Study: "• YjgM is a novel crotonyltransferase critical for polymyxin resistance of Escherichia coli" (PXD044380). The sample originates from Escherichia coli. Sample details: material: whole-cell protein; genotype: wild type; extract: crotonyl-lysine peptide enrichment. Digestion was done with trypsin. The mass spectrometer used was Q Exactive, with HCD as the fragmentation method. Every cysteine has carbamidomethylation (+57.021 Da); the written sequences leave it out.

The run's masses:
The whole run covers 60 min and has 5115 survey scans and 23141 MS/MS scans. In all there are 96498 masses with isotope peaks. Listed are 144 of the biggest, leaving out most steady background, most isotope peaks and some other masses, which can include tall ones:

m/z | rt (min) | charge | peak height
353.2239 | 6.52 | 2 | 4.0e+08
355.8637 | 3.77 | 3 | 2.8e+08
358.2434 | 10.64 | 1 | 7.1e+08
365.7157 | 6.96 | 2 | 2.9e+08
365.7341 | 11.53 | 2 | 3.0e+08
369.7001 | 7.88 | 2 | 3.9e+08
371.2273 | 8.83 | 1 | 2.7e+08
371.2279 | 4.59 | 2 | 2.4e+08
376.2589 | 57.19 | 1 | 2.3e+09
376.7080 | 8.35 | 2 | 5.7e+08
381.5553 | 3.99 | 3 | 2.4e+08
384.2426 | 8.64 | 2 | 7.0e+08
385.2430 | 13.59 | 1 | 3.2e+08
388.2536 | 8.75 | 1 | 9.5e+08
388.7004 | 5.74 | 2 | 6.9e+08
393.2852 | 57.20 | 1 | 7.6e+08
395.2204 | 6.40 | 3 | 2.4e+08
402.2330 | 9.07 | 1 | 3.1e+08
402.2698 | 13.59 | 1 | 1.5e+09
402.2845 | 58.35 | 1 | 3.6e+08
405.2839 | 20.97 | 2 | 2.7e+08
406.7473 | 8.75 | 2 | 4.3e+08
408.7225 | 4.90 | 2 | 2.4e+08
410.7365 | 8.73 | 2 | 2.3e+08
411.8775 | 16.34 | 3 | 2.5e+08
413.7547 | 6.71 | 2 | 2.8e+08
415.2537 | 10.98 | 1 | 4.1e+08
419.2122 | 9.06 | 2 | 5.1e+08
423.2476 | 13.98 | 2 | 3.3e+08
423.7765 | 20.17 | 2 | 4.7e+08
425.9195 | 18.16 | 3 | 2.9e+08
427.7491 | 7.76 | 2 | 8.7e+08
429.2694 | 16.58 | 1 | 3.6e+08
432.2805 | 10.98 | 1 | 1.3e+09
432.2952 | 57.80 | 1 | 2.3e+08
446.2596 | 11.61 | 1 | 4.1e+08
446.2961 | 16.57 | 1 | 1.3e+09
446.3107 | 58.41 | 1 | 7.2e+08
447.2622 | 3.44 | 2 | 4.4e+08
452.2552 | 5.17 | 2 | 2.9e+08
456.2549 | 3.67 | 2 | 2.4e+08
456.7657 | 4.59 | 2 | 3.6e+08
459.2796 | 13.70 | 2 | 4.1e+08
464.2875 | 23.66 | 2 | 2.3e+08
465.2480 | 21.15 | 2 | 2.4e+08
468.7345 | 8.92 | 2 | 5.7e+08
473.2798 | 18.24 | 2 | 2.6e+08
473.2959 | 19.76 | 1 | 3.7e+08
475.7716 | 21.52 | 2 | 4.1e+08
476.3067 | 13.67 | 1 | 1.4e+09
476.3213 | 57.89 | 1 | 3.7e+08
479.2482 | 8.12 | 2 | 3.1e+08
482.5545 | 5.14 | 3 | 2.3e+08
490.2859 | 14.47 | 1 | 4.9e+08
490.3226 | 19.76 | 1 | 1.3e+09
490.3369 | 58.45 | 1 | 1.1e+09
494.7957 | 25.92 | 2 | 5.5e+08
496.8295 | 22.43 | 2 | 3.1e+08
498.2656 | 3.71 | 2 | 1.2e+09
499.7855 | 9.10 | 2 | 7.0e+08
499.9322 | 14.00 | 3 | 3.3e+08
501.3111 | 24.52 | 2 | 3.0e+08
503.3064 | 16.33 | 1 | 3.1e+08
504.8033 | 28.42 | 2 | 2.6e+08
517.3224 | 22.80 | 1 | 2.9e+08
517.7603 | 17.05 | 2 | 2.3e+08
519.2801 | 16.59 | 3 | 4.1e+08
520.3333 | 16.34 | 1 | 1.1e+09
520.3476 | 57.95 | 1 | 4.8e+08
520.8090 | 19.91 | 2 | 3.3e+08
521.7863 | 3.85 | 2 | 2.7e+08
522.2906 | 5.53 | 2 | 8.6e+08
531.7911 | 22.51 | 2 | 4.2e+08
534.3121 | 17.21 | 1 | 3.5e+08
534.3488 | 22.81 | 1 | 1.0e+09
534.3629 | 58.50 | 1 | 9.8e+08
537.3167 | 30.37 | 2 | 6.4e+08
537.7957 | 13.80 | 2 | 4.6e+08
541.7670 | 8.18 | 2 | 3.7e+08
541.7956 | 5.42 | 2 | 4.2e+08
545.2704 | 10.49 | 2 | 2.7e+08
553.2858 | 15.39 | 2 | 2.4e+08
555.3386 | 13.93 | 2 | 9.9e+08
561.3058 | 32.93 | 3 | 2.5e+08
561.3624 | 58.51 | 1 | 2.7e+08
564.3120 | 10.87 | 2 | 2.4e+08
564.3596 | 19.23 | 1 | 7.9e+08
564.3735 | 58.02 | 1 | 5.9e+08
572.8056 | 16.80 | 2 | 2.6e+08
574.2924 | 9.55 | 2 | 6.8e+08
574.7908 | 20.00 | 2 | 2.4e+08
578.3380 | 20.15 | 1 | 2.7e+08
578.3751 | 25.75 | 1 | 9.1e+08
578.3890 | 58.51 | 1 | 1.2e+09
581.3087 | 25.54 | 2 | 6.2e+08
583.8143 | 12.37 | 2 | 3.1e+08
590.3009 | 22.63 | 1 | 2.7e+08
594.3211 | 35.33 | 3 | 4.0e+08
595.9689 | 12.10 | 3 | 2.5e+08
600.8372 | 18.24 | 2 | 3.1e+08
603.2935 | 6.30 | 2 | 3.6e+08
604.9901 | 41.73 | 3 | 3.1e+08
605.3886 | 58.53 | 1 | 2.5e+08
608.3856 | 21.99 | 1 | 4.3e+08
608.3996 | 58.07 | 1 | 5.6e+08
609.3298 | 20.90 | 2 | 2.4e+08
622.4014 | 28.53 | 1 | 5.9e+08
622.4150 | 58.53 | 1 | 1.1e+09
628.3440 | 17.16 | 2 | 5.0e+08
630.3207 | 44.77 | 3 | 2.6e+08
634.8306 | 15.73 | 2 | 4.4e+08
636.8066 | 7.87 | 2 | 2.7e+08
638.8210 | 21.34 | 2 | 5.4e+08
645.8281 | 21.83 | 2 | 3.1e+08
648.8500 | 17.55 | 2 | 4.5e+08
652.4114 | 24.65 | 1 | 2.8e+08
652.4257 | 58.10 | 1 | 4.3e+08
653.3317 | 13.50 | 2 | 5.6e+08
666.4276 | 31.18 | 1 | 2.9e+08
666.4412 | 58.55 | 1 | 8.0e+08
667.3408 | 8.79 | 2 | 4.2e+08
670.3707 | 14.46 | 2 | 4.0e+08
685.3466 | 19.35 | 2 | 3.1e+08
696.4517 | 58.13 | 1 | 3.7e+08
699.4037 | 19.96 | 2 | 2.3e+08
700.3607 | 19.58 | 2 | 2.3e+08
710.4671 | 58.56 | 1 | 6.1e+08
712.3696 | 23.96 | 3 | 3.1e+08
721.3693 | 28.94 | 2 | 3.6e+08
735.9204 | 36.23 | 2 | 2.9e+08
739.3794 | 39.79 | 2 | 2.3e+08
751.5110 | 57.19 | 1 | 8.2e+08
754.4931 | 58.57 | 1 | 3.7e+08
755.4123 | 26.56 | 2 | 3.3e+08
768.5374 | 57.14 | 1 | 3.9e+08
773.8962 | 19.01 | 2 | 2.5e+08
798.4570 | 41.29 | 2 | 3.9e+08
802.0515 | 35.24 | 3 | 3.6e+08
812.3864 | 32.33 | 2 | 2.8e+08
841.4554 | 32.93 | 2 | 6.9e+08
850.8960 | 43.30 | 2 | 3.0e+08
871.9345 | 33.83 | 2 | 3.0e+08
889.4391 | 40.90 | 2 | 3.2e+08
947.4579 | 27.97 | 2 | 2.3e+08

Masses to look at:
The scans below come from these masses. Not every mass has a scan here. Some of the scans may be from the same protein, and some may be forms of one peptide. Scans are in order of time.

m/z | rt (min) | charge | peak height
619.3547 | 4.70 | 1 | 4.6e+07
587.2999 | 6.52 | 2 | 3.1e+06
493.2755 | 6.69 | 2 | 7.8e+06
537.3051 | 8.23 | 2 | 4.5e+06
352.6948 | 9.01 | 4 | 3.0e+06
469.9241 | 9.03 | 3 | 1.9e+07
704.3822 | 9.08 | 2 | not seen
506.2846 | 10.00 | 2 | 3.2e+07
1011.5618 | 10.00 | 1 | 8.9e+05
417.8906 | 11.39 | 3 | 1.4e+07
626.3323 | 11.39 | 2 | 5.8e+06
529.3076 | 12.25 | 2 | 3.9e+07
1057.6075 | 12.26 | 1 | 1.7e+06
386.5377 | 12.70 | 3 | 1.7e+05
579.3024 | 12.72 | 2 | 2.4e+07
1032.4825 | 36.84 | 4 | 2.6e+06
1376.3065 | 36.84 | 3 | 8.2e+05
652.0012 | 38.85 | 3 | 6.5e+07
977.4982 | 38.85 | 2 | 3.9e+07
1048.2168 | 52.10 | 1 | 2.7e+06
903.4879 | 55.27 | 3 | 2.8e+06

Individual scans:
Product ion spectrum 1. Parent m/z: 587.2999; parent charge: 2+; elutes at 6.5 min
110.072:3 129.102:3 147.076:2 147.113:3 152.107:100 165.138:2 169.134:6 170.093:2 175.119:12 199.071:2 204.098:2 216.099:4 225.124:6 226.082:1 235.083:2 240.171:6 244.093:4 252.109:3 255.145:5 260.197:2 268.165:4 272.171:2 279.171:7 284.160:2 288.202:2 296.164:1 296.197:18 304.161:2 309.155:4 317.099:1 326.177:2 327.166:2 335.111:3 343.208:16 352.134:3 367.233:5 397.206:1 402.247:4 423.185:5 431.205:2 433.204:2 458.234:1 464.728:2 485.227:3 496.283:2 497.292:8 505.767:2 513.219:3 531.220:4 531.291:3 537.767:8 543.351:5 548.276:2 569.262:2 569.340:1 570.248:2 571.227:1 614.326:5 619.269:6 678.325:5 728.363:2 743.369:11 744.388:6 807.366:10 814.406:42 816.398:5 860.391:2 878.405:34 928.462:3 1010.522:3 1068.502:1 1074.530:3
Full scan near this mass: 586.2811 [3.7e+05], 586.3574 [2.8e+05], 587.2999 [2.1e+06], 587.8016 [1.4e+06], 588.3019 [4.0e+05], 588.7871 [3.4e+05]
Fragment assignments: 175.12 y1 +R, 288.20 y2 +L, 402.25 y3 +N, 531.29 y4 +E, 678.33 y5 +M[+15.9949], 807.37 y6 +E, 878.41 y7 +A, 1074.53 y8 +K[+68.0262], 537.77 y8²⁺, 296.20 b2 +VK[+68.0262], 367.23 b3 +A, 614.33 y5-CH4SO, 743.37 y6-CH4SO, 814.41 y7-CH4SO, 860.39 y7-H2O, 1010.52 y8-CH4SO, 505.77 y8-CH4SO²⁺, 279.17 b2-NH3, 397.21 internal-K[+68.0262]AE
Peptide call: VK[+68.0262]AEM[+15.9949]ENLR 99%

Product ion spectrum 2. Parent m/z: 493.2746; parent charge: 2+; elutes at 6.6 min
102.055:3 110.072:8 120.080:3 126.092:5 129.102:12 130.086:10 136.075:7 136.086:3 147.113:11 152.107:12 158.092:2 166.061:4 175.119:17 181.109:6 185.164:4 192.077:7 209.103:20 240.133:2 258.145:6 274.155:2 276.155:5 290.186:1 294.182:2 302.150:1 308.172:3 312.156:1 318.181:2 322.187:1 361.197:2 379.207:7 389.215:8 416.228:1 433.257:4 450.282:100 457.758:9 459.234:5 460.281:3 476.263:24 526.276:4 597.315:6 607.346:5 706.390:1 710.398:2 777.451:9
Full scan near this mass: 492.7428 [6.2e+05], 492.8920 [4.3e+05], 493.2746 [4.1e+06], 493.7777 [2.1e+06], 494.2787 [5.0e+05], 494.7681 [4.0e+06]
Fragment assignments: 147.11 y1 +K, 276.16 y2 +E, 460.28 y4 +AL, 607.35 y5 +F, 777.45 y6 +K[+42.0106], 457.76 y7²⁺ +H, 209.10 b2 +AH, 379.21 b3 +K[+42.0106], 526.28 b4 +F, 597.32 b5 +A, 710.40 b6 +L, 129.10 y1-H2O, 130.09 y1-NH3, 258.15 y2-H2O, 361.20 b3-H2O, 181.11 a2, 389.22 internal-K[+42.0106]FA, 102.06 imm. E, 110.07 imm. H, 120.08 imm. F, 126.09 imm. K(ac)-NH3
Peptide call: AHK[+42.0106]FALEK 90%

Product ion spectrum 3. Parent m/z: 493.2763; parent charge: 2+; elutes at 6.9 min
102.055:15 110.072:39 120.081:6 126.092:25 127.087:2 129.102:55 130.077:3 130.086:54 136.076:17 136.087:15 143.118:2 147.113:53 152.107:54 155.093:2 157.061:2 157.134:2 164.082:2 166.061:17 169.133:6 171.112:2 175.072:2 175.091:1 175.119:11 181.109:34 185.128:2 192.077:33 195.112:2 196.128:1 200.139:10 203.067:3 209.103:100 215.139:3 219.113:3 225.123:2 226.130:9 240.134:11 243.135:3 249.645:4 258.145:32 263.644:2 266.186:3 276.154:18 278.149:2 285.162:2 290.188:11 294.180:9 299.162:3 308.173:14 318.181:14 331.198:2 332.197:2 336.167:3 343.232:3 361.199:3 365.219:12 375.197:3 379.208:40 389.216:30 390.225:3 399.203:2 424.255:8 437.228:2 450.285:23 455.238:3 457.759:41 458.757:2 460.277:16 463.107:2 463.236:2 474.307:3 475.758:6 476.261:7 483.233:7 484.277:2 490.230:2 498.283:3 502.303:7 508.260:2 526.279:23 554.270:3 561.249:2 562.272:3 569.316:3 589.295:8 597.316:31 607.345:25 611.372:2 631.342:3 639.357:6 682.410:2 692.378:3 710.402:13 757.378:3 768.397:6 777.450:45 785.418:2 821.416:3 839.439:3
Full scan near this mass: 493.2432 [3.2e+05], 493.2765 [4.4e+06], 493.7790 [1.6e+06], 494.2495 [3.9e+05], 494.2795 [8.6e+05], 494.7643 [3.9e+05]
The same precursor as scan 2 and at about the same time. The peaks in common include scan 2's b5, b6, y1, y2, y4, y5, y6 and y7²⁺.
Fragment assignments: 147.11 y1 +K, 276.15 y2 +E, 460.28 y4 +AL, 607.35 y5 +F, 777.45 y6 +K[+42.0106], 457.76 y7²⁺ +H, 209.10 b2 +AH, 379.21 b3 +K[+42.0106], 526.28 b4 +F, 263.64 b4²⁺, 597.32 b5 +A, 299.16 b5²⁺, 710.40 b6 +L, 839.44 b7 +E, 129.10 y1-H2O, 130.09 y1-NH3, 258.15 y2-H2O, 361.20 b3-H2O, 508.26 b4-H2O, 692.38 b6-H2O, 181.11 a2, 498.28 a4, 569.32 a5, 484.28 p-H2O²⁺, 157.13 internal-AL-CO, 185.13 internal-AL, 215.14 internal-LE-CO, 219.11 internal-FA, 225.12 internal-LE-H2O, 243.14 internal-LE, 290.19 internal-K[+42.0106]F-CO, 308.17 internal-HK[+42.0106], 318.18 internal-K[+42.0106]F, 332.20 internal-FAL, 389.22 internal-K[+42.0106]FA, 455.24 internal-HK[+42.0106]F, 502.30 internal-K[+42.0106]FAL, 102.06 imm. E, 110.07 imm. H, 120.08 imm. F, 126.09 imm. K(ac)-NH3, 143.12 imm. K(ac)
Peptide call: AHK[+42.0106]FALEK 90%

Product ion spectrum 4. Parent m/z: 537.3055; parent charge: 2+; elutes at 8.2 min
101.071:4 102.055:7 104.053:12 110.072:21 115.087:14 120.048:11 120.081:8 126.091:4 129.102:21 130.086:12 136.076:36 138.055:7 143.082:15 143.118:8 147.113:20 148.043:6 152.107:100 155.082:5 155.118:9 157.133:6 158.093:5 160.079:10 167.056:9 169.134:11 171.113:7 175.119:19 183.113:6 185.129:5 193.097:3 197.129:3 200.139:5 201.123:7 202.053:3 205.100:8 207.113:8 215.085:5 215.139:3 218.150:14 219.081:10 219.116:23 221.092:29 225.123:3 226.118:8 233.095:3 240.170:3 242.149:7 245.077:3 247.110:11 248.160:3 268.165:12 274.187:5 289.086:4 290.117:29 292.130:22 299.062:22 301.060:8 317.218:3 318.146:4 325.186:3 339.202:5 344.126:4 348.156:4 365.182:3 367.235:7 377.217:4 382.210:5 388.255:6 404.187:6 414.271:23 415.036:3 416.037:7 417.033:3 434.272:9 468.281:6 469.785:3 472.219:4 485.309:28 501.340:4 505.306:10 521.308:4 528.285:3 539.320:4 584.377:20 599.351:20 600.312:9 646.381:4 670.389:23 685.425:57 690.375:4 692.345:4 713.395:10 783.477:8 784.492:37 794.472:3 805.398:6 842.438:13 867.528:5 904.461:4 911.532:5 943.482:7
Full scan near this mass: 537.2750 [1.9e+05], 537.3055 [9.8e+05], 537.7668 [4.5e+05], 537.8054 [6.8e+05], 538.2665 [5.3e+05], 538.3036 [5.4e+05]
Fragment assignments: 147.11 y1 +K, 218.15 y2 +A, 414.27 y3 +K[+68.0262], 485.31 y4 +A, 584.38 y5 +V, 685.43 y6 +T, 784.49 y7 +V, 143.08 b2 +AA, 290.12 b3 +M[+15.9949], 129.10 y1-H2O, 130.09 y1-NH3, 200.14 y2-H2O, 201.12 y2-NH3, 468.28 y4-NH3, 867.53 y8-CH4SO, 226.12 b3-CH4SO, 325.19 b4-CH4SO, 472.22 b5-H2O, 115.09 a2, 505.31 p-CH4SO²⁺, 318.15 internal-AM[+15.9949]V, 339.20 internal-AK[+68.0262]A, 348.16 internal-M[+15.9949]VT, 367.24 internal-VAK[+68.0262], 104.05 imm. M
Peptide call: AAM[+15.9949]VTVAK[+68.0262]AK 99%

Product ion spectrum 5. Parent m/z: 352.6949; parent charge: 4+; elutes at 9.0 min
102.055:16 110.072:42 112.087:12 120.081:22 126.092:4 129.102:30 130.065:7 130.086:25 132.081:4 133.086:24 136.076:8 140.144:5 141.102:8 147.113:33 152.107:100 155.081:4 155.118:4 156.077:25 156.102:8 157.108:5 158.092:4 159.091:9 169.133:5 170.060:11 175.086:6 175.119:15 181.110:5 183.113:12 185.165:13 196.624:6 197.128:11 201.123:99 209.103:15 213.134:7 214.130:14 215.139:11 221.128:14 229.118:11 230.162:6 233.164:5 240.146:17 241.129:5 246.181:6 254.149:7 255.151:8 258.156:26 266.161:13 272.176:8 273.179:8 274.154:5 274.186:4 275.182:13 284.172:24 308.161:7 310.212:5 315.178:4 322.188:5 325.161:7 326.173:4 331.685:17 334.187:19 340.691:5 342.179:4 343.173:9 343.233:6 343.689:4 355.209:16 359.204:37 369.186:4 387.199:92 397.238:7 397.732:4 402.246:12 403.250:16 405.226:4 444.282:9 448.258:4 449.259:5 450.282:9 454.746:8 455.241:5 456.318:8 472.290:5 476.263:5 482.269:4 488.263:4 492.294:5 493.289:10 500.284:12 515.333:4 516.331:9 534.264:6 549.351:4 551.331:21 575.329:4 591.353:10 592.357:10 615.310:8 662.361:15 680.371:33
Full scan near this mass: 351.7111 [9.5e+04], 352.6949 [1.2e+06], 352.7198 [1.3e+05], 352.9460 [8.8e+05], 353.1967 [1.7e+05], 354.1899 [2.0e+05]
Fragment assignments: 147.11 y1 +K, 284.17 y2 +H, 355.21 y3 +A, 551.33 y4 +K[+68.0262], 680.37 y5 +E, 340.69 y5²⁺, 454.75 y7²⁺ +DI, 258.16 b2 +RT, 387.20 b3 +E, 500.28 b4 +L, 615.31 b5 +D, 308.16 b5²⁺, 129.10 y1-H2O, 130.09 y1-NH3, 266.16 y2-H2O, 662.36 y5-H2O, 331.69 y5-H2O²⁺, 240.15 b2-H2O, 241.13 b2-NH3, 369.19 b3-H2O, 482.27 b4-H2O, 230.16 a2, 359.20 a3, 472.29 a4, 405.23 internal-K[+68.0262]AH, 534.26 internal-EK[+68.0262]AH, 102.06 imm. E, 110.07 imm. H, 112.09 imm. R-NH3
Peptide call: RTELDIEK[+68.0262]AHK 99%

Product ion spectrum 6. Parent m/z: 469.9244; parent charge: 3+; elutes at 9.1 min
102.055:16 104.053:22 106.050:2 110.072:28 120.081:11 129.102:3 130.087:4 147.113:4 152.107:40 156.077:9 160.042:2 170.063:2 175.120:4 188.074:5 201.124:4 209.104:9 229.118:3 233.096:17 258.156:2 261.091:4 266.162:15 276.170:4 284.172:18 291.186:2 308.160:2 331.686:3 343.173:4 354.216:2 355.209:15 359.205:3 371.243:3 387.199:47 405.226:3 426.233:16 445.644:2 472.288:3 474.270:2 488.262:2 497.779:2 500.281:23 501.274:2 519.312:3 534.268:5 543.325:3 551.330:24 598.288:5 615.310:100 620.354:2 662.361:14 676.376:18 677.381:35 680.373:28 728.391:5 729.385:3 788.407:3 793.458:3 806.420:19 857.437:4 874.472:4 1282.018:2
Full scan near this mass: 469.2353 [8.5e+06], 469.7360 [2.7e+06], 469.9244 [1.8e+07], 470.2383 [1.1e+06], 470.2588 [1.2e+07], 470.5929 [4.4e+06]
The same neutral mass as scan 5, in a different charge state and at about the same time. Recurring here: that scan's b4, b5, b5²⁺, y1, y2, y3, y4 and y5.
Fragment assignments: 147.11 y1 +K, 284.17 y2 +H, 355.21 y3 +A, 551.33 y4 +K[+68.0262], 276.17 y4²⁺, 680.37 y5 +E, 793.46 y6 +I, 258.16 b2 +RT, 387.20 b3 +E, 500.28 b4 +L, 615.31 b5 +D, 308.16 b5²⁺, 728.39 b6 +I, 857.44 b7 +E, 129.10 y1-H2O, 130.09 y1-NH3, 266.16 y2-H2O, 662.36 y5-H2O, 331.69 y5-H2O²⁺, 598.29 b5-NH3, 359.21 a3, 472.29 a4, 201.12 internal-LD-CO, 209.10 internal-AH, 229.12 internal-LD, 405.23 internal-K[+68.0262]AH, 534.27 internal-EK[+68.0262]AH, 102.06 imm. E, 110.07 imm. H
Peptide call: RTELDIEK[+68.0262]AHK 99%

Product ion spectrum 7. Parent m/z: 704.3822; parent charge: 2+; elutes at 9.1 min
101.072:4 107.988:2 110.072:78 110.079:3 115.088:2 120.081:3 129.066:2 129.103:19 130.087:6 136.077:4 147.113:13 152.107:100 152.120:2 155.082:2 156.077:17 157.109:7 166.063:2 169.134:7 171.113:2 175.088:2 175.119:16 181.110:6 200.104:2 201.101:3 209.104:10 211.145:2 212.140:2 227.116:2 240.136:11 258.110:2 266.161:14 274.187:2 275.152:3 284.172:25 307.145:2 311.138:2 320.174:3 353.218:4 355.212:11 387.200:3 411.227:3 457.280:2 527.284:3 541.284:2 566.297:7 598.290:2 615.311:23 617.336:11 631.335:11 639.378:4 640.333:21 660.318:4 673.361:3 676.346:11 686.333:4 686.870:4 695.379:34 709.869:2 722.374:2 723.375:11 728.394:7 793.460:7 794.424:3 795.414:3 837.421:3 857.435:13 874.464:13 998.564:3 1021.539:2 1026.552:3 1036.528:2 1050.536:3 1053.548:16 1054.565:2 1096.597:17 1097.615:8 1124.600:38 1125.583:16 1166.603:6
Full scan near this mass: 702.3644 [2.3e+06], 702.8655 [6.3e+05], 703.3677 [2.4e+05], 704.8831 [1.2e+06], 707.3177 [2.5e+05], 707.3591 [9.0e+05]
Same neutral mass as scan 5, at another charge and at about the same time. The peaks in common include scan 5's b3, b5, y1, y2 and y3.
Fragment assignments: 147.11 y1 +K, 284.17 y2 +H, 355.21 y3 +A, 793.46 y6 +IEK[+68.0262], 387.20 b3 +RTE, 615.31 b5 +LD, 728.39 b6 +I, 857.44 b7 +E, 1053.55 b8 +K[+68.0262], 527.28 b8²⁺, 1124.60 b9 +A, 631.34 b10²⁺ +H, 129.10 y1-H2O, 130.09 y1-NH3, 266.16 y2-H2O, 617.34 y10-H2O²⁺, 598.29 b5-NH3, 1036.53 b8-NH3, 1096.60 a9, 695.38 p-H2O²⁺, 181.11 internal-AH-CO, 209.10 internal-AH, 110.07 imm. H
Peptide call: RTELDIEK[+68.0262]AHK 99%

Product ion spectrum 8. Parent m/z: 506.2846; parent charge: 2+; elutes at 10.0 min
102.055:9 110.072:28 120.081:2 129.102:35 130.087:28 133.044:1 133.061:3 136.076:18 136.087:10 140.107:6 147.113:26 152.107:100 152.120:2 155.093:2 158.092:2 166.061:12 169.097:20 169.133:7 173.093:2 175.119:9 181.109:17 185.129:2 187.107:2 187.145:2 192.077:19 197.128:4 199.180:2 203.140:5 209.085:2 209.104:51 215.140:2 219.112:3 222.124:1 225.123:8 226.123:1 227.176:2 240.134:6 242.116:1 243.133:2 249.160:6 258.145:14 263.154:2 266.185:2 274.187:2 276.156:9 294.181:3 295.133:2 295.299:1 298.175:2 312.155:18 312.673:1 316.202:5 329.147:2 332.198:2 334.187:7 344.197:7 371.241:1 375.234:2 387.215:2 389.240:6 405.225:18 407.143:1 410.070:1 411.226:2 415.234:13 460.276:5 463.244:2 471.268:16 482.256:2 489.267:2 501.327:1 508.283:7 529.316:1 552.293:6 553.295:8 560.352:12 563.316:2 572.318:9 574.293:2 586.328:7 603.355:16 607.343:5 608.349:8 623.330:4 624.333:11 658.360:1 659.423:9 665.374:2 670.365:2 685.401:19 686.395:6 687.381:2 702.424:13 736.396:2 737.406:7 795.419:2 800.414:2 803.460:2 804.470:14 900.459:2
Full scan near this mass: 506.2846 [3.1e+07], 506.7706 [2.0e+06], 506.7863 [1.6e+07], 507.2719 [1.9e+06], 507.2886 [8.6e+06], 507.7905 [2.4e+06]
Relative to scan 3, this peptide measures about 26.02 Da heavier. The peaks in common include that scan's b2, y1, y2, y4 and y5. Shifted by that mass: scan 3's b3 to 405.23, b4 to 552.29, b5 to 623.33, y6 to 803.46.
Fragment assignments: 147.11 y1 +K, 276.16 y2 +E, 389.24 y3 +L, 460.28 y4 +A, 607.34 y5 +F, 803.46 y6 +K[+68.0262], 209.10 b2 +AH, 405.23 b3 +K[+68.0262], 552.29 b4 +F, 623.33 b5 +A, 129.10 y1-H2O, 130.09 y1-NH3, 258.15 y2-H2O, 387.22 b3-H2O, 181.11 a2, 332.20 internal-FAL, 415.23 internal-K[+68.0262]FA, 102.06 imm. E, 110.07 imm. H, 120.08 imm. F
Peptide call: AHK[+68.0262]FALEK 99%

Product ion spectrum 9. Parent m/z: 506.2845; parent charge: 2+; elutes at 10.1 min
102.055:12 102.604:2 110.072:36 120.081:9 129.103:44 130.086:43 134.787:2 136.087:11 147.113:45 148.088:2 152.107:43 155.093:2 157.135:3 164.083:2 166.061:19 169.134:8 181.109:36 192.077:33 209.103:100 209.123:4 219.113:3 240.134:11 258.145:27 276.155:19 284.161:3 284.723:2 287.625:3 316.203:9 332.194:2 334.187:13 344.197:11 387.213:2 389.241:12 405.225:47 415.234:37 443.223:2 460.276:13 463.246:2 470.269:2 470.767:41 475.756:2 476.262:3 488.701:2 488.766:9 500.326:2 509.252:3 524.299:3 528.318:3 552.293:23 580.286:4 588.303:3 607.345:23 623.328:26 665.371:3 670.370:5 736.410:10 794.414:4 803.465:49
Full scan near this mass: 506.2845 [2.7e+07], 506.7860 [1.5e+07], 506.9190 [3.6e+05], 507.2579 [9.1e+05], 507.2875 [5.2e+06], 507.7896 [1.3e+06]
The same precursor as scan 8 and at about the same time. Shared peaks include that scan's b4, b5, y1, y2, y3, y4, y5 and y6.
Fragment assignments: 147.11 y1 +K, 276.16 y2 +E, 389.24 y3 +L, 460.28 y4 +A, 607.35 y5 +F, 803.47 y6 +K[+68.0262], 470.77 y7²⁺ +H, 209.10 b2 +AH, 405.23 b3 +K[+68.0262], 552.29 b4 +F, 623.33 b5 +A, 736.41 b6 +L, 129.10 y1-H2O, 130.09 y1-NH3, 258.15 y2-H2O, 387.21 b3-H2O, 181.11 a2, 524.30 a4, 219.11 internal-FA, 316.20 internal-K[+68.0262]F-CO, 334.19 internal-HK[+68.0262], 344.20 internal-K[+68.0262]F, 415.23 internal-K[+68.0262]FA, 528.32 internal-K[+68.0262]FAL, 102.06 imm. E, 110.07 imm. H, 120.08 imm. F
Peptide call: AHK[+68.0262]FALEK 99%

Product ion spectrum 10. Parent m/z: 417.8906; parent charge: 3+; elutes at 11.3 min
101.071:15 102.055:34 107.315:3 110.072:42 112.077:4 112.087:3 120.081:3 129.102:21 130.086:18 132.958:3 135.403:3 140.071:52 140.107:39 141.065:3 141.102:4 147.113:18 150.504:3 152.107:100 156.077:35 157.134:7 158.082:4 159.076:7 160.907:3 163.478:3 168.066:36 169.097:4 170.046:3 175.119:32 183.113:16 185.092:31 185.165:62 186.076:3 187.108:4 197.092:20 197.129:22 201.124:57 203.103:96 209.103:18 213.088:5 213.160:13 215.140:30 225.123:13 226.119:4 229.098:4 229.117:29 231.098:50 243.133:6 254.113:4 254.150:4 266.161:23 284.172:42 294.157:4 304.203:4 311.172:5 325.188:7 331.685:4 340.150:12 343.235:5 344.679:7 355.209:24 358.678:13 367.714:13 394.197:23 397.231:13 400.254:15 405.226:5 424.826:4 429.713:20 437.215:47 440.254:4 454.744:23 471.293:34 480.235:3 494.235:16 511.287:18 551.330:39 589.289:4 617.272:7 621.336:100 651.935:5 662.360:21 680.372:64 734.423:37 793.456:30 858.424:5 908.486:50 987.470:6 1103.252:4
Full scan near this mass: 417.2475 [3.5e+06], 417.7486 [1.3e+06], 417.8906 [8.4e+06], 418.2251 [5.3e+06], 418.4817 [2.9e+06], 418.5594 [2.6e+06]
Compared with scan 7, the neutral mass is about 156.10 Da lighter. Shared peaks include that scan's y1, y2, y3 and y6. Moved by the same mass: scan 7's b3 to 231.10 (b2 here).
Fragment assignments: 147.11 y1 +K, 284.17 y2 +H, 355.21 y3 +A, 551.33 y4 +K[+68.0262], 680.37 y5 +E, 793.46 y6 +I, 397.23 y6²⁺, 908.49 y7 +D, 454.74 y7²⁺, 511.29 y8²⁺ +L, 231.10 b2 +TE, 129.10 y1-H2O, 130.09 y1-NH3, 266.16 y2-H2O, 662.36 y5-H2O, 331.69 y5-H2O²⁺, 213.09 b2-H2O, 203.10 a2, 405.23 internal-K[+68.0262]AH, 102.06 imm. E, 110.07 imm. H
Peptide call: TELDIEK[+68.0262]AHK 99%

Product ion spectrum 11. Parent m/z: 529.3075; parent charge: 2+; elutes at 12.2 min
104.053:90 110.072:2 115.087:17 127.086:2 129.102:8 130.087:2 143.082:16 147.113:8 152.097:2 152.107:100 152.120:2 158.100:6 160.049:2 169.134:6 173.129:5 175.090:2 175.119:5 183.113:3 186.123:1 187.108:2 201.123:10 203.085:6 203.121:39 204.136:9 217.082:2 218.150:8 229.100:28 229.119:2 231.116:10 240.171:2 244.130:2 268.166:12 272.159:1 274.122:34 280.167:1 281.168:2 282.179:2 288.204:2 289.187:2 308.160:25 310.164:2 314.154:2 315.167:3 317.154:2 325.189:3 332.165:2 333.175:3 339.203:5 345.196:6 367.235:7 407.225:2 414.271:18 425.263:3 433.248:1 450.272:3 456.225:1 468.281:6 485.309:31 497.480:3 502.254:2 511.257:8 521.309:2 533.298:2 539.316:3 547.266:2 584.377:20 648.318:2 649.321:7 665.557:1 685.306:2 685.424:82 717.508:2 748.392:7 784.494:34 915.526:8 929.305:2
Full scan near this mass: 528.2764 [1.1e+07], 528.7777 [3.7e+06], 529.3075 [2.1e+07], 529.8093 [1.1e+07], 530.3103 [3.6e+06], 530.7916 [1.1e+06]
Relative to scan 4, the neutral mass is about 16.00 Da lighter. The peaks in common include scan 4's b2, y1, y2, y3, y4, y5, y6 and y7. Shifted by that mass: that scan's b3 to 274.12.
Fragment assignments: 147.11 y1 +K, 218.15 y2 +A, 414.27 y3 +K[+68.0262], 485.31 y4 +A, 584.38 y5 +V, 685.42 y6 +T, 784.49 y7 +V, 915.53 y8 +M, 143.08 b2 +AA, 274.12 b3 +M, 129.10 y1-H2O, 130.09 y1-NH3, 201.12 y2-NH3, 468.28 y4-NH3, 456.23 b5-H2O, 115.09 a2, 175.09 internal-AM-CO, 203.09 internal-AM, 203.12 internal-MV-CO, 231.12 internal-MV, 240.17 internal-AK[+68.0262]-CO, 268.17 internal-AK[+68.0262], 272.16 internal-TVA, 314.15 internal-MVT-H2O, 332.17 internal-MVT, 339.20 internal-AK[+68.0262]A, 367.24 internal-VAK[+68.0262], 104.05 imm. M
Peptide call: AAMVTVAK[+68.0262]AK 99%

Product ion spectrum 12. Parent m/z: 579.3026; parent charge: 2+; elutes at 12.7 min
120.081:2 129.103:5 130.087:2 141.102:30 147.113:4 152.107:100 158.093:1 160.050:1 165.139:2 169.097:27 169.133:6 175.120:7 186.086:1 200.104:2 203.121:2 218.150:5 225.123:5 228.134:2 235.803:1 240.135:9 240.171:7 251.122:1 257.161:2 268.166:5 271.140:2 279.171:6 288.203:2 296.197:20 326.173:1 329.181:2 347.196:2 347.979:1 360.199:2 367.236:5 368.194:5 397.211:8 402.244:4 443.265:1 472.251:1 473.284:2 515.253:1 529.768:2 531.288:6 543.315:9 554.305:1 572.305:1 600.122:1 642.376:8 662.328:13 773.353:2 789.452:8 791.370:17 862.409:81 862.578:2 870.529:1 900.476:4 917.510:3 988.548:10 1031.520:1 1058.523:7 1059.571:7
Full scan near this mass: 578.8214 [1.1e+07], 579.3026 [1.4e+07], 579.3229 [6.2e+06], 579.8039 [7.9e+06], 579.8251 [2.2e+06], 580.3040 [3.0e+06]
Relative to scan 1, the neutral mass is about 15.99 Da lighter. Recurring here: that scan's b2, b3, y1, y2, y3 and y4. Shifted by that mass, divided by the ion's charge: that scan's y5 to 662.33, y6 to 791.37, y7 to 862.41, y8 to 1058.52, y8²⁺ to 529.77.
Fragment assignments: 175.12 y1 +R, 288.20 y2 +L, 402.24 y3 +N, 531.29 y4 +E, 662.33 y5 +M, 791.37 y6 +E, 862.41 y7 +A, 1058.52 y8 +K[+68.0262], 529.77 y8²⁺, 296.20 b2 +VK[+68.0262], 367.24 b3 +A, 158.09 y1-NH3, 773.35 y6-H2O, 279.17 b2-NH3, 397.21 internal-K[+68.0262]AE
Peptide call: VK[+68.0262]AEMENLR 99%

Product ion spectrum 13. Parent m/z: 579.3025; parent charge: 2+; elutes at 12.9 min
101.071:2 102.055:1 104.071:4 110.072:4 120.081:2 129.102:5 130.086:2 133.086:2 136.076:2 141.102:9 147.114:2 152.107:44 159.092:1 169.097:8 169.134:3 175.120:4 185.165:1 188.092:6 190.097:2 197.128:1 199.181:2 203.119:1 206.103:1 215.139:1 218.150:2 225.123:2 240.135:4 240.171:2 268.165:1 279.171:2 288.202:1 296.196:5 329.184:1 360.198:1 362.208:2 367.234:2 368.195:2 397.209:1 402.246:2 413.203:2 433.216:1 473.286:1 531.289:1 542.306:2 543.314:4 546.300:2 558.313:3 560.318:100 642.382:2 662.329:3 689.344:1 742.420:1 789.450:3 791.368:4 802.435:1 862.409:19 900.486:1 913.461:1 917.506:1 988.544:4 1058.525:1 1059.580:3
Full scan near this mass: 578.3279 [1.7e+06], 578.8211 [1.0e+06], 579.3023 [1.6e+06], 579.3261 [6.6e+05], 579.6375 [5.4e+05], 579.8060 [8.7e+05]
The same precursor as scan 12 and at about the same time. Recurring here: scan 12's y1, y2, y3, y4, y5, y6, y7 and y8.
Fragment assignments: 175.12 y1 +R, 288.20 y2 +L, 402.25 y3 +N, 531.29 y4 +E, 662.33 y5 +M, 791.37 y6 +E, 862.41 y7 +A, 1058.53 y8 +K[+68.0262], 296.20 b2 +VK[+68.0262], 367.23 b3 +A, 279.17 b2-NH3, 102.06 imm. E
Peptide call: VK[+68.0262]AEMENLR 90%

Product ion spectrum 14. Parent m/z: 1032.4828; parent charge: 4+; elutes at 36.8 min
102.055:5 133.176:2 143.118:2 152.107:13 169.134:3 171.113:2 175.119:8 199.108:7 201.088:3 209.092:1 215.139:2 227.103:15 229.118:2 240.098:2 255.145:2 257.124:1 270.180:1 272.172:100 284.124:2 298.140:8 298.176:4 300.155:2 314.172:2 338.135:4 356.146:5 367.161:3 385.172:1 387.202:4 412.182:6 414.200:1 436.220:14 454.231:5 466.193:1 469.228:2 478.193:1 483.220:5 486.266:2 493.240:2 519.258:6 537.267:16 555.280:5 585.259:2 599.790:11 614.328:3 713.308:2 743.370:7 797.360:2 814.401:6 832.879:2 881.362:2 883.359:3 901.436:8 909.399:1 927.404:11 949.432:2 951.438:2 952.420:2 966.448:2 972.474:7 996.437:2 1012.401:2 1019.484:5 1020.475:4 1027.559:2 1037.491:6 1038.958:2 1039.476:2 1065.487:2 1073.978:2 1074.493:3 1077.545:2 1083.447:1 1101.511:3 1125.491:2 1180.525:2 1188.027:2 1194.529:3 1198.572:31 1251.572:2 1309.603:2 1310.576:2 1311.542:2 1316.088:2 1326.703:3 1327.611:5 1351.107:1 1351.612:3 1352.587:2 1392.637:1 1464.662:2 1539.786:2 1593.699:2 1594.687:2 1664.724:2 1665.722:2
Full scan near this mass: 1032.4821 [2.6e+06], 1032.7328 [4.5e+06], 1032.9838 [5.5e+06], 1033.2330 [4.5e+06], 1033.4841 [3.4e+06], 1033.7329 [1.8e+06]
Fragment assignments: 175.12 y1 +R, 272.17 y2 +P, 387.20 y3 +D, 486.27 y4 +V, 614.33 y5 +Q, 743.37 y6 +E, 814.40 y7 +A, 901.44 y8 +S, 972.47 y9 +A, 1101.51 y10 +E, 1198.57 y11 +P, 599.79 y11²⁺, 1327.61 y12 +E, 454.23 b3 +EQK[+68.0262], 555.28 b4 +T, 966.45 b8, 1037.49 b9 +A, 519.26 b9²⁺, 1392.64 b12 +PEE, 1065.49 b18²⁺, 1194.53 b20²⁺ +EE, 1351.11 b23²⁺ +IEA, 255.15 y2-NH3, 1309.60 y12-H2O, 1310.58 y12-NH3, 1180.53 y21-H2O²⁺, 240.10 b2-H2O, 436.22 b3-H2O, 537.27 b4-H2O, 949.43 b8-NH3, 1019.48 b9-H2O, 1020.48 b9-NH3, 102.06 a1, 143.12 internal-AV-CO, 171.11 internal-AV, 199.11 internal-TP, 201.09 internal-EA, 209.09 internal-PE-H2O, 227.10 internal-PE, 229.12 internal-VE, 257.12 internal-GQA, 270.18 internal-K[+68.0262]T-CO, 284.12 internal-PEG, 298.14 internal-APE, 298.18 internal-K[+68.0262]T, 300.16 internal-EAV, 314.17 internal-IEA, 338.14 internal-PEE-H2O, 356.15 internal-PEE, 385.17 internal-TPEG, 412.18 internal-PEGQ, 469.23 internal-PEEI, 483.22 internal-PEGQA, 1351.61 b23²⁺ iso1
Peptide call: EQK[+68.0262]TPEGQAPEEIIMDQHEEIEAVEPEASAEQVDPR 99%

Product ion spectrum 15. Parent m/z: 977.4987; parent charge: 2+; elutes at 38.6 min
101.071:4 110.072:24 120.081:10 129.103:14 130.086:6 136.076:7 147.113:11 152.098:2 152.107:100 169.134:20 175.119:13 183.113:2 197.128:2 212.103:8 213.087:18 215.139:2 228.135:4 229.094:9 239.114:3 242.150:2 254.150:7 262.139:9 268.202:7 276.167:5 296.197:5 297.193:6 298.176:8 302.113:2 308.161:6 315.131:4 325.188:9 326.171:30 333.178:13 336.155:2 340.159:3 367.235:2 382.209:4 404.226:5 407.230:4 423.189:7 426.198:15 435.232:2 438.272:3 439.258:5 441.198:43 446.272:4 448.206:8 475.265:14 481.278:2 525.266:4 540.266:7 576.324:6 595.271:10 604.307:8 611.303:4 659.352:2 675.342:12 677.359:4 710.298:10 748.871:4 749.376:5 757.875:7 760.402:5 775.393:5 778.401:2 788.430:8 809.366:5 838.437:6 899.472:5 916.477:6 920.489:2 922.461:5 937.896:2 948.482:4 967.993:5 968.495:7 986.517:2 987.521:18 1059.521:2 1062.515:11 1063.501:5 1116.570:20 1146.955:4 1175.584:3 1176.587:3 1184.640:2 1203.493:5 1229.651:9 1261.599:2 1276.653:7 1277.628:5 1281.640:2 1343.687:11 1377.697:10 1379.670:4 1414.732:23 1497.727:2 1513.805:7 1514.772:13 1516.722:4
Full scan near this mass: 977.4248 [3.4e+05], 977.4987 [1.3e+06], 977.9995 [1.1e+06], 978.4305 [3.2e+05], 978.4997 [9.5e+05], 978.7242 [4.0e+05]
Fragment assignments: 175.12 y1 +R, 276.17 y2 +T, 404.23 y3 +Q, 475.27 y4 +A, 604.31 y5 +E, 675.34 y6 +A, 788.43 y7 +L, 916.48 y8 +Q, 987.52 y9 +A, 1116.57 y10 +E, 1229.65 y11 +L, 1343.69 y12 +N, 1414.73 y13 +A, 1513.81 y14 +V, 441.20 b3 +DEK[+68.0262], 540.27 b4 +V, 611.30 b5 +A, 838.44 b7 +NL, 899.47 y8-NH3, 423.19 b3-H2O, 968.50 p-H2O²⁺, 367.24 internal-K[+68.0262]VA, 481.28 internal-K[+68.0262]VAN, 101.07 imm. Q
Peptide call: DEK[+68.0262]VANLEAQLAEAQTR 99%

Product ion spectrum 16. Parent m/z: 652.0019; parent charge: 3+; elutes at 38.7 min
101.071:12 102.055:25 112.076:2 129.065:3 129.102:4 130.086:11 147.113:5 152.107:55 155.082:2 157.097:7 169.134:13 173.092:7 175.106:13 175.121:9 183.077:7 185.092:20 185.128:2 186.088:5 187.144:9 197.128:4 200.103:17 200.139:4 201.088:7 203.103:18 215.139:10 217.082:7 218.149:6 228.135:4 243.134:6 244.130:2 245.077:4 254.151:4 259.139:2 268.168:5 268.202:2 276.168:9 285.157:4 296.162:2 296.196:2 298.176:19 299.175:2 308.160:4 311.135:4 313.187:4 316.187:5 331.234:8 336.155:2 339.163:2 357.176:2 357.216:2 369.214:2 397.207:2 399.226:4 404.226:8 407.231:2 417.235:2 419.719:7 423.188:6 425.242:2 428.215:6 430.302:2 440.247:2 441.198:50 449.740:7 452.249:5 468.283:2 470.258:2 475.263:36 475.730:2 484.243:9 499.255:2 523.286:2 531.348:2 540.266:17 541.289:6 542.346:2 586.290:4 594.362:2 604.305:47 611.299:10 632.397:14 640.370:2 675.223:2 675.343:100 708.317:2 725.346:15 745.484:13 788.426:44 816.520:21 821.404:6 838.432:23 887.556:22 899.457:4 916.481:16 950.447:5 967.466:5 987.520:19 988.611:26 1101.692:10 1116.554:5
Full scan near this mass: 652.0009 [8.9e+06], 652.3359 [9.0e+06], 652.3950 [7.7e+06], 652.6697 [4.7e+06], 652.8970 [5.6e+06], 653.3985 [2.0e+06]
Same neutral mass as scan 15, at another charge and at about the same time. The peaks in common include that scan's y3, y4, y5, y6, y7, y8, y9 and y10.
Fragment assignments: 175.12 y1 +R, 276.17 y2 +T, 404.23 y3 +Q, 475.26 y4 +A, 604.31 y5 +E, 675.34 y6 +A, 788.43 y7 +L, 916.48 y8 +Q, 987.52 y9 +A, 1116.55 y10 +E, 245.08 b2 +DE, 441.20 b3 +K[+68.0262], 540.27 b4 +V, 611.30 b5 +A, 725.35 b6 +N, 838.43 b7 +L, 419.72 b7²⁺, 967.47 b8 +E, 484.24 b8²⁺, 259.14 y2-NH3, 586.29 y5-H2O, 899.46 y8-NH3, 449.74 y8-H2O²⁺, 423.19 b3-H2O, 708.32 b6-NH3, 821.40 b7-NH3, 950.45 b8-NH3, 475.73 b8-NH3²⁺, 217.08 a2, 173.09 internal-EA-CO, 183.08 internal-EA-H2O, 185.13 internal-LA, 186.09 internal-AN, 200.10 internal-AQ, 200.14 internal-NL-CO, 201.09 internal-EA, 215.14 internal-LE-CO, 228.14 internal-NL, 243.13 internal-LE, 268.20 internal-K[+68.0262]V-CO, 285.16 internal-VAN, 296.20 internal-K[+68.0262]V, 313.19 internal-AQL, 357.18 internal-NLE, 407.23 internal-EK[+68.0262]V-H2O, 425.24 internal-EK[+68.0262]V, 428.22 internal-ANLE, 101.07 imm. Q, 102.06 imm. E
Peptide call: DEK[+68.0262]VANLEAQLAEAQTR 99%
Apparently also in the isolation window: TTLTAAITTVLAK, 2+, precursor 652.40. Ions: 147.11 y1, 203.10 b2, 218.15 y2, 316.19 b3, 331.23 y3, 417.24 b4, 430.30 y4, 531.35 y5, 632.40 y6, 745.48 y7, 816.52 y8, 887.56 y9, 988.61 y10, 1101.69 y11

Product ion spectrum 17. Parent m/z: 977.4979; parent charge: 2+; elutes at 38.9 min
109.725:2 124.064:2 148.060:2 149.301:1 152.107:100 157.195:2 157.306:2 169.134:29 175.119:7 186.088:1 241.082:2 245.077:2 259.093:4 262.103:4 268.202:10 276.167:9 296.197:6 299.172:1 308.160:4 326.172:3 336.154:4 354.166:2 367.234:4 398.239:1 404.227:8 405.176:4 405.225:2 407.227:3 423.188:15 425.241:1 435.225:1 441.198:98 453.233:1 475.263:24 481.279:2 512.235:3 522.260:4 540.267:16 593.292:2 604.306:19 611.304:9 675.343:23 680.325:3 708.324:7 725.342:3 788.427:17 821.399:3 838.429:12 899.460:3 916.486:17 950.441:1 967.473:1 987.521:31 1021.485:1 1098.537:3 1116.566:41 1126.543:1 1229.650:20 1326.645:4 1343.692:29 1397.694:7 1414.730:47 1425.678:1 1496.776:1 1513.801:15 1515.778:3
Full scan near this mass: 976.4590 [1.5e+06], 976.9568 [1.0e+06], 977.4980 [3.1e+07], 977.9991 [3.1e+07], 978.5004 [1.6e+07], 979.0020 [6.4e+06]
The same precursor as scan 15 and at about the same time. The peaks in common include that scan's y7, y8, y9, y10, y11, y12, y13 and y14.
Fragment assignments: 175.12 y1 +R, 276.17 y2 +T, 404.23 y3 +Q, 475.26 y4 +A, 604.31 y5 +E, 675.34 y6 +A, 788.43 y7 +L, 916.49 y8 +Q, 987.52 y9 +A, 1116.57 y10 +E, 1229.65 y11 +L, 1343.69 y12 +N, 1414.73 y13 +A, 1513.80 y14 +V, 245.08 b2 +DE, 441.20 b3 +K[+68.0262], 540.27 b4 +V, 611.30 b5 +A, 725.34 b6 +N, 838.43 b7 +L, 967.47 b8 +E, 899.46 y8-NH3, 1397.69 y13-NH3, 1496.78 y14-NH3, 423.19 b3-H2O, 522.26 b4-H2O, 593.29 b5-H2O, 708.32 b6-NH3, 821.40 b7-NH3, 950.44 b8-NH3, 1021.49 b9-NH3, 186.09 internal-AN, 268.20 internal-K[+68.0262]V-CO, 296.20 internal-K[+68.0262]V, 299.17 internal-ANL, 308.16 internal-EK[+68.0262]-H2O, 326.17 internal-EK[+68.0262], 367.23 internal-K[+68.0262]VA, 398.24 internal-VANL, 407.23 internal-EK[+68.0262]V-H2O, 425.24 internal-EK[+68.0262]V, 481.28 internal-K[+68.0262]VAN
Peptide call: DEK[+68.0262]VANLEAQLAEAQTR 99%

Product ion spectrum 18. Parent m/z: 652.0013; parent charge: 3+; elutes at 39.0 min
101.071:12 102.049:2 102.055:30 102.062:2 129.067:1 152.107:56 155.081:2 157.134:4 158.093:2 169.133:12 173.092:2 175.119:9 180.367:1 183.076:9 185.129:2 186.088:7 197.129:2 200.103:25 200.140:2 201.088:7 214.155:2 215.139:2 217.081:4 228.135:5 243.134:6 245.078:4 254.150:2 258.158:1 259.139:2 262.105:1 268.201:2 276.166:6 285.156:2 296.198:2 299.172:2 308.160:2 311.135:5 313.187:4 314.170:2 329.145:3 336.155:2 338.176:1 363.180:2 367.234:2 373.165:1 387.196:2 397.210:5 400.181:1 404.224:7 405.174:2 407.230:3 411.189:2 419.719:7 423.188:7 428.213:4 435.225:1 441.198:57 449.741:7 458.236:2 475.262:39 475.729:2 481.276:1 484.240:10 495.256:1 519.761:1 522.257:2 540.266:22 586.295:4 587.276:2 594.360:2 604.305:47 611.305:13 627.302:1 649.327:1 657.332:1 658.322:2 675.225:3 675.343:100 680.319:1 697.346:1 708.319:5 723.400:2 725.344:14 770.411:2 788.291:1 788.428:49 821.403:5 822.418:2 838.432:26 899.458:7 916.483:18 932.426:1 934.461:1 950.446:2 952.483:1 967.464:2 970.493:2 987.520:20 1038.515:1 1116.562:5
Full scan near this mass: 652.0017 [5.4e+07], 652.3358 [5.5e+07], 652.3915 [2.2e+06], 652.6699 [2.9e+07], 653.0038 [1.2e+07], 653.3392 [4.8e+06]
Same neutral mass as scan 15, at another charge and at about the same time. The peaks in common include scan 15's y3, y4, y5, y6, y7, y8, y9 and y10.
Fragment assignments: 175.12 y1 +R, 276.17 y2 +T, 404.22 y3 +Q, 475.26 y4 +A, 604.31 y5 +E, 675.34 y6 +A, 338.18 y6²⁺, 788.43 y7 +L, 916.48 y8 +Q, 987.52 y9 +A, 1116.56 y10 +E, 245.08 b2 +DE, 441.20 b3 +K[+68.0262], 540.27 b4 +V, 611.31 b5 +A, 725.34 b6 +N, 363.18 b6²⁺, 838.43 b7 +L, 419.72 b7²⁺, 967.46 b8 +E, 484.24 b8²⁺, 1038.52 b9 +A, 519.76 b9²⁺, 158.09 y1-NH3, 258.16 y2-H2O, 259.14 y2-NH3, 387.20 y3-NH3, 458.24 y4-NH3, 586.30 y5-H2O, 587.28 y5-NH3, 657.33 y6-H2O, 658.32 y6-NH3, 770.41 y7-H2O, 899.46 y8-NH3, 449.74 y8-H2O²⁺, 970.49 y9-NH3, 423.19 b3-H2O, 522.26 b4-H2O, 708.32 b6-NH3, 821.40 b7-NH3, 950.45 b8-NH3, 475.73 b8-NH3²⁺, 217.08 a2, 157.13 internal-LA-CO, 173.09 internal-EA-CO, 183.08 internal-EA-H2O, 185.13 internal-LA, 186.09 internal-AN, 200.10 internal-AQ, 200.14 internal-NL-CO, 201.09 internal-EA, 215.14 internal-LE-CO, 228.14 internal-NL, 243.13 internal-LE, 268.20 internal-K[+68.0262]V-CO, 285.16 internal-VAN, 296.20 internal-K[+68.0262]V, 299.17 internal-ANL, 311.14 internal-EAQ-H2O, 313.19 internal-AQL, 314.17 internal-LEA, 329.15 internal-EAQ, 367.23 internal-K[+68.0262]VA, 400.18 internal-AEAQ, 428.21 internal-ANLE, 481.28 internal-K[+68.0262]VAN, 101.07 imm. Q, 102.06 imm. E
Peptide call: DEK[+68.0262]VANLEAQLAEAQTR 99%

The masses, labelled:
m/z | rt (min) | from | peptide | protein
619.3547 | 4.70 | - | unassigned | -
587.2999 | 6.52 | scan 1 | VK[+68.0262]AEM[+15.9949]ENLR | grpE
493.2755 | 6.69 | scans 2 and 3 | AHK[+42.0106]FALEK | grpE
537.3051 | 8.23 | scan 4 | AAM[+15.9949]VTVAK[+68.0262]AK | grpE
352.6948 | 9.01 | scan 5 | RTELDIEK[+68.0262]AHK | grpE
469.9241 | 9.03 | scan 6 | RTELDIEK[+68.0262]AHK | grpE
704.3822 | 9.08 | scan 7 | RTELDIEK[+68.0262]AHK | grpE
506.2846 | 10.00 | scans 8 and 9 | AHK[+68.0262]FALEK | grpE
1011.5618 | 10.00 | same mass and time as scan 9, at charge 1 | AHK[+68.0262]FALEK | grpE
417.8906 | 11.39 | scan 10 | TELDIEK[+68.0262]AHK | grpE
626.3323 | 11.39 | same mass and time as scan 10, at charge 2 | TELDIEK[+68.0262]AHK | grpE
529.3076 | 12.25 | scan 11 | AAMVTVAK[+68.0262]AK | grpE
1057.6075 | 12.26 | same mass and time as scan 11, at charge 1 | AAMVTVAK[+68.0262]AK | grpE
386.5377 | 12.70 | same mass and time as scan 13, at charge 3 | VK[+68.0262]AEMENLR | grpE
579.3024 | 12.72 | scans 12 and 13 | VK[+68.0262]AEMENLR | grpE
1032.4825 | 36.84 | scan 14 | EQK[+68.0262]TPEGQAPEEIIMDQHEEIEAVEPEASAEQVDPR | grpE
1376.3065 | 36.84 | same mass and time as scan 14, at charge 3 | EQK[+68.0262]TPEGQAPEEIIMDQHEEIEAVEPEASAEQVDPR | grpE
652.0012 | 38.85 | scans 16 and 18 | DEK[+68.0262]VANLEAQLAEAQTR | grpE
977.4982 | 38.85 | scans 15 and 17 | DEK[+68.0262]VANLEAQLAEAQTR | grpE
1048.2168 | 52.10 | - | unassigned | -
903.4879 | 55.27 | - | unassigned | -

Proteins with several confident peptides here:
- Scans 1, 2, 3, 4, 5, 6, 7, 8, 9, 10, 11, 12, 13, 14, 15, 16, 17 and 18: 7 peptides of Protein GrpE (grpE, P09372). These scans cover residues 5-57, 65-73, 75-90 and 187-196 of its 197 residues.